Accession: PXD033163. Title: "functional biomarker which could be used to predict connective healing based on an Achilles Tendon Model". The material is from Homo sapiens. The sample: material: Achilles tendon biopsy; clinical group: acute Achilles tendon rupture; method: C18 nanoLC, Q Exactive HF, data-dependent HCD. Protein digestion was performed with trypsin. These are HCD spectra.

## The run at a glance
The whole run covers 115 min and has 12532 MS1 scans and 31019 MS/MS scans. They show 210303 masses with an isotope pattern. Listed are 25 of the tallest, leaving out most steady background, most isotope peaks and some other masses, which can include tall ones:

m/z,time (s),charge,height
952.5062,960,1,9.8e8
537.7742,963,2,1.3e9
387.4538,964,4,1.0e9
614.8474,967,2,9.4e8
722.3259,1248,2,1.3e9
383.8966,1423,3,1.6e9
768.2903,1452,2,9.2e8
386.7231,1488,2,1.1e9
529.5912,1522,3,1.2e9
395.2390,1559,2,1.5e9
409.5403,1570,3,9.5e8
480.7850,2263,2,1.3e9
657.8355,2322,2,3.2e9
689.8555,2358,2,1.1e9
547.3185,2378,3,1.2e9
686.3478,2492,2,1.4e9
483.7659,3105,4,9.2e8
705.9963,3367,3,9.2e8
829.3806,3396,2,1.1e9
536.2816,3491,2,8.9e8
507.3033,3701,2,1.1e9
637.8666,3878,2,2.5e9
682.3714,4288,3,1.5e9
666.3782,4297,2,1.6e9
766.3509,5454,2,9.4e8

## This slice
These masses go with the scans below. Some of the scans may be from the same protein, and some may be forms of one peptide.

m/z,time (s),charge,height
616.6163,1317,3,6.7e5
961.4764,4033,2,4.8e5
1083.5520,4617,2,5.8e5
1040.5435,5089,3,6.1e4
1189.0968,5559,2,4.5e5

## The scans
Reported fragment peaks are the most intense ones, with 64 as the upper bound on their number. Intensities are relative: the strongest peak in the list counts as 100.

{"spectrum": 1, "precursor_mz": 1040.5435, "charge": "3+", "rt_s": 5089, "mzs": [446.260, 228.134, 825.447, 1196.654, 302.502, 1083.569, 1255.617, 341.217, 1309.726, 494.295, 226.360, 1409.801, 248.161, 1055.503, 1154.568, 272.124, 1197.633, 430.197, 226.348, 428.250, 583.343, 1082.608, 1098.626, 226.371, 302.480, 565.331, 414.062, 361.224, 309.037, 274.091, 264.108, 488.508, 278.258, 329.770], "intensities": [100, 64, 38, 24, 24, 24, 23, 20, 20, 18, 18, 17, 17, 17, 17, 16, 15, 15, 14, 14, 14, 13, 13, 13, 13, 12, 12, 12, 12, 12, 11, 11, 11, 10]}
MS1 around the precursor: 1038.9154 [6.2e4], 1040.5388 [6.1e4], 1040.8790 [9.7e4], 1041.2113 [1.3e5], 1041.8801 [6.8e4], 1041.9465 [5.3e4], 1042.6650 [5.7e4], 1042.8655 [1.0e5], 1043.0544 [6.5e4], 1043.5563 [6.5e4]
Best match: NIILEEGK(cam)EILVGDVGQTVDDPYATFVK (unlikely, 15%) / NIILEE(cam)GKEILVGDVGQTVDDPYATFVK (unlikely, 10%) / NIILEEGKE(cam)ILVGDVGQTVDDPYATFVK (unlikely, 10%) / something else (likely, 65%)
These differ only in where the modification sits.
Source protein: Cofilin-1 (CFL1, P23528), if the peptide is right
Peak assignments (top candidate): b2 228.134, int. VGD 272.124, b3 341.217, int. K(cam)EI 428.250, y4 494.295, y5 565.331, b5 583.343, y7 825.447, y9 1055.503, b9 1083.569, y10 1154.568, b10 1196.654, y11 1255.617, b11 1309.726

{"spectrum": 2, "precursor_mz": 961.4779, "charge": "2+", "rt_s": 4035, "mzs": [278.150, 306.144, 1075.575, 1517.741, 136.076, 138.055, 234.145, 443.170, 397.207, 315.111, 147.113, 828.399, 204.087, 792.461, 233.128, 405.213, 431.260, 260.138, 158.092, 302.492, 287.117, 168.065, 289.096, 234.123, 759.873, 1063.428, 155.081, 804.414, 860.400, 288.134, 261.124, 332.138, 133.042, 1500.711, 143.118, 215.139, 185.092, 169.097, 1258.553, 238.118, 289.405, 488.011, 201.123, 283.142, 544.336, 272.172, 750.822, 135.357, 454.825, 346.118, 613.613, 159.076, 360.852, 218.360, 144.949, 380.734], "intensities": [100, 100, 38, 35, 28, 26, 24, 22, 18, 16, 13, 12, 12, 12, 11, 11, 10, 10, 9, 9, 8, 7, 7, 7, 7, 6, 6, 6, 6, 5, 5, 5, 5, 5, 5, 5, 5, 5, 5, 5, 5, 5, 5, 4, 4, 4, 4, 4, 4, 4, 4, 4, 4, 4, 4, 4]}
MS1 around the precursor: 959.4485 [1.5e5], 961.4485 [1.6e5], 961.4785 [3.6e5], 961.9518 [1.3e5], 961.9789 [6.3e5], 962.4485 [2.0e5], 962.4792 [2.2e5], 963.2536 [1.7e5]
Best match: (cam)-TFVPGC(cam)QPGEFTLGNIK (probable, 90%)
Source protein: Neutrophil gelatinase-associated lipocalin (LCN2, P80188)
Peak assignments: C(cam) immonium 133.042, y1 147.113, int. PG 155.081, b1 159.076, int. TL 215.139, a2 278.150, int. QPG 283.142, b2-H2O 288.134, int. C(cam)Q 289.096, b2 306.144, int. PGC(cam) 315.111, int. GC(cam)Q 346.118, b3 405.213, y4 431.260, int. PGC(cam)Q 443.170, y7 792.461, y10 1075.575, y14-NH3 1500.711, y14 1517.741

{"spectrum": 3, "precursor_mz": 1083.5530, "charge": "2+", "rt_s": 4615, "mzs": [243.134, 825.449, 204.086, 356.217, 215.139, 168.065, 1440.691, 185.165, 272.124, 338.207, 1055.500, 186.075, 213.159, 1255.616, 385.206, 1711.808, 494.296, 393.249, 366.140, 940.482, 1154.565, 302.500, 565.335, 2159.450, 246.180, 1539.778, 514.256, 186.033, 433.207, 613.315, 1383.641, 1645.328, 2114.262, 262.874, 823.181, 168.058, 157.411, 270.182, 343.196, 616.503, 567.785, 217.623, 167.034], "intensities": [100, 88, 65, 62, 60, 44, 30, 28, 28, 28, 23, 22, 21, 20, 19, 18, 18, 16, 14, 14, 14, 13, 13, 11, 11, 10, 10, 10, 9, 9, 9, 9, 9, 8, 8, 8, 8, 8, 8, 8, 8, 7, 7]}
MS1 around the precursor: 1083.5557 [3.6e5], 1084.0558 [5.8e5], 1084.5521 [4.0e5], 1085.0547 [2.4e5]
Best match: EILVGDVGQTVDDPYATFVK (confident, 99%)
Source protein: Cofilin-1 (CFL1, P23528)
Peak assignments: int. LV-CO 185.165, int. LV 213.159, a2 215.139, b2 243.134, y2 246.180, int. LVG 270.182, int. VGD 272.124, b3-H2O 338.207, b3 356.217, int. LVGD 385.206, y3 393.249, int. PYAT 433.207, y4 494.296, y5 565.335, y7 825.449, y8 940.482, y9 1055.500, y10 1154.565, y11 1255.616, y13 1440.691, y14 1539.778, y16 1711.808

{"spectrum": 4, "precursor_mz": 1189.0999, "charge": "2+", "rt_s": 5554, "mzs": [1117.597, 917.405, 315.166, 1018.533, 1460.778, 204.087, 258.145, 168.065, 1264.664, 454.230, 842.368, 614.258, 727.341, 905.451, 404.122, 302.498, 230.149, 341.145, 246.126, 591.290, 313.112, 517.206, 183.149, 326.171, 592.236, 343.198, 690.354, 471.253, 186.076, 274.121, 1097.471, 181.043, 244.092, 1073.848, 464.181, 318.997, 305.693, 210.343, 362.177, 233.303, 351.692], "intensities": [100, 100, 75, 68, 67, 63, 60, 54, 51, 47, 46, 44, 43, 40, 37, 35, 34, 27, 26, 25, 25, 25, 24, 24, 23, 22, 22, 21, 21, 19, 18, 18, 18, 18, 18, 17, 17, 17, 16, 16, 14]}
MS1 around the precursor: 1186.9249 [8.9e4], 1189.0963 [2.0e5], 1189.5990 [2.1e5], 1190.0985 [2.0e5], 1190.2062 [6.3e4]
Best match: (cam)-SLGLPENHIVFPVPIDQC(cam)IDG (unlikely, 35%) / something else (likely, 65%)
Source protein: Neutrophil gelatinase-associated lipocalin (LCN2, P80188), if the peptide is right
Peak assignments: a2 230.149, int. EN 244.092, int. C(cam)I-CO 246.126, b2 258.145, int. C(cam)I 274.121, b3 315.166, int. PID 326.171, int. PEN 341.145, int. DQC(cam) 404.122, int. LPEN 454.230, y4 464.181, int. IDQC(cam) 517.206, int. PENHI 591.290, y5 592.236, int. PIDQC(cam) 614.258, int. PENHIV 690.354, int. PIDQC(cam)I 727.341, b8 905.451, y8 917.405, b9 1018.533, b10 1117.597, b11 1264.664, b13 1460.778

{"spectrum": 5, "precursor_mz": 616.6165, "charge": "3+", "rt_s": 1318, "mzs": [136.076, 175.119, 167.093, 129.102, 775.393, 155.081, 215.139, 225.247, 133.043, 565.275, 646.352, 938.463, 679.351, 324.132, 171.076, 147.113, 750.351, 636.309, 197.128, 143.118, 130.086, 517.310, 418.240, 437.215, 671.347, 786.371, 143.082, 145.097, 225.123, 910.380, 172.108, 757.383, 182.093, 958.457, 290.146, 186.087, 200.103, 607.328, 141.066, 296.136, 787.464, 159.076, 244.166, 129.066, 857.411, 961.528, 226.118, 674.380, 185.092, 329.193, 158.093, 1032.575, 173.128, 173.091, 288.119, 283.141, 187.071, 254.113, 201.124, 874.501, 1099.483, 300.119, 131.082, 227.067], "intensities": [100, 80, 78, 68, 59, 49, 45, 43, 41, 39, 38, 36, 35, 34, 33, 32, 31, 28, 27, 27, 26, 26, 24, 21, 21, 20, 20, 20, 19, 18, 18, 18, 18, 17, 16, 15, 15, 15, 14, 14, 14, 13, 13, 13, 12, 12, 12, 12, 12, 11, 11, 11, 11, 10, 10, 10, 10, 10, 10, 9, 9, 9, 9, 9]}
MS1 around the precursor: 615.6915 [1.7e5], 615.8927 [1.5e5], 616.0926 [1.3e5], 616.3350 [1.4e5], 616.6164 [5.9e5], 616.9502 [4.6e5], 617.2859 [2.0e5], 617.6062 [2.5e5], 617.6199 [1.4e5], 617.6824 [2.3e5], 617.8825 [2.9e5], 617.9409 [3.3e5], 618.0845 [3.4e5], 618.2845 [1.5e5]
Best match: (cam)-HELQANC(cam)YEEVKDR (possible, 45%) / H(cam)ELQANC(cam)YEEVKDR (unlikely, 20%) / HE(cam)LQANC(cam)YEEVKDR (unlikely, 5%) / something else (unlikely, 30%)
These differ only in where the modification sits.
Source protein: Cofilin-1 (CFL1, P23528), if the peptide is right
Peak assignments (top candidate): C(cam) immonium 133.043, Y immonium 136.076, y1-NH3 158.093, a1 167.093, int. QA-CO 172.108, y1 175.119, int. AN 186.087, int. QA 200.103, b4^2+ 283.141, y2 290.146, a2 296.136, b2 324.132, y3 418.240, b3 437.215, y4 517.310, b4 565.275, b5 636.309, y5 646.352, b6 750.351, y6-H2O 757.383, y6 775.393, b7 910.380, y7 938.463

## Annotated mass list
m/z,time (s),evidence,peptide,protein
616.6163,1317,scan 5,(cam)-HELQANC(cam)YEEVKDR (only a guess),"CFL1, if the peptide is right"
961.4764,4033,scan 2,(cam)-TFVPGC(cam)QPGEFTLGNIK,LCN2
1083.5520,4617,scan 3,EILVGDVGQTVDDPYATFVK,CFL1
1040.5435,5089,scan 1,NIILEEGK(cam)EILVGDVGQTVDDPYATFVK (only a guess),"CFL1, if the peptide is right"
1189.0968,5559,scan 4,(cam)-SLGLPENHIVFPVPIDQC(cam)IDG (only a guess),"LCN2, if the peptide is right"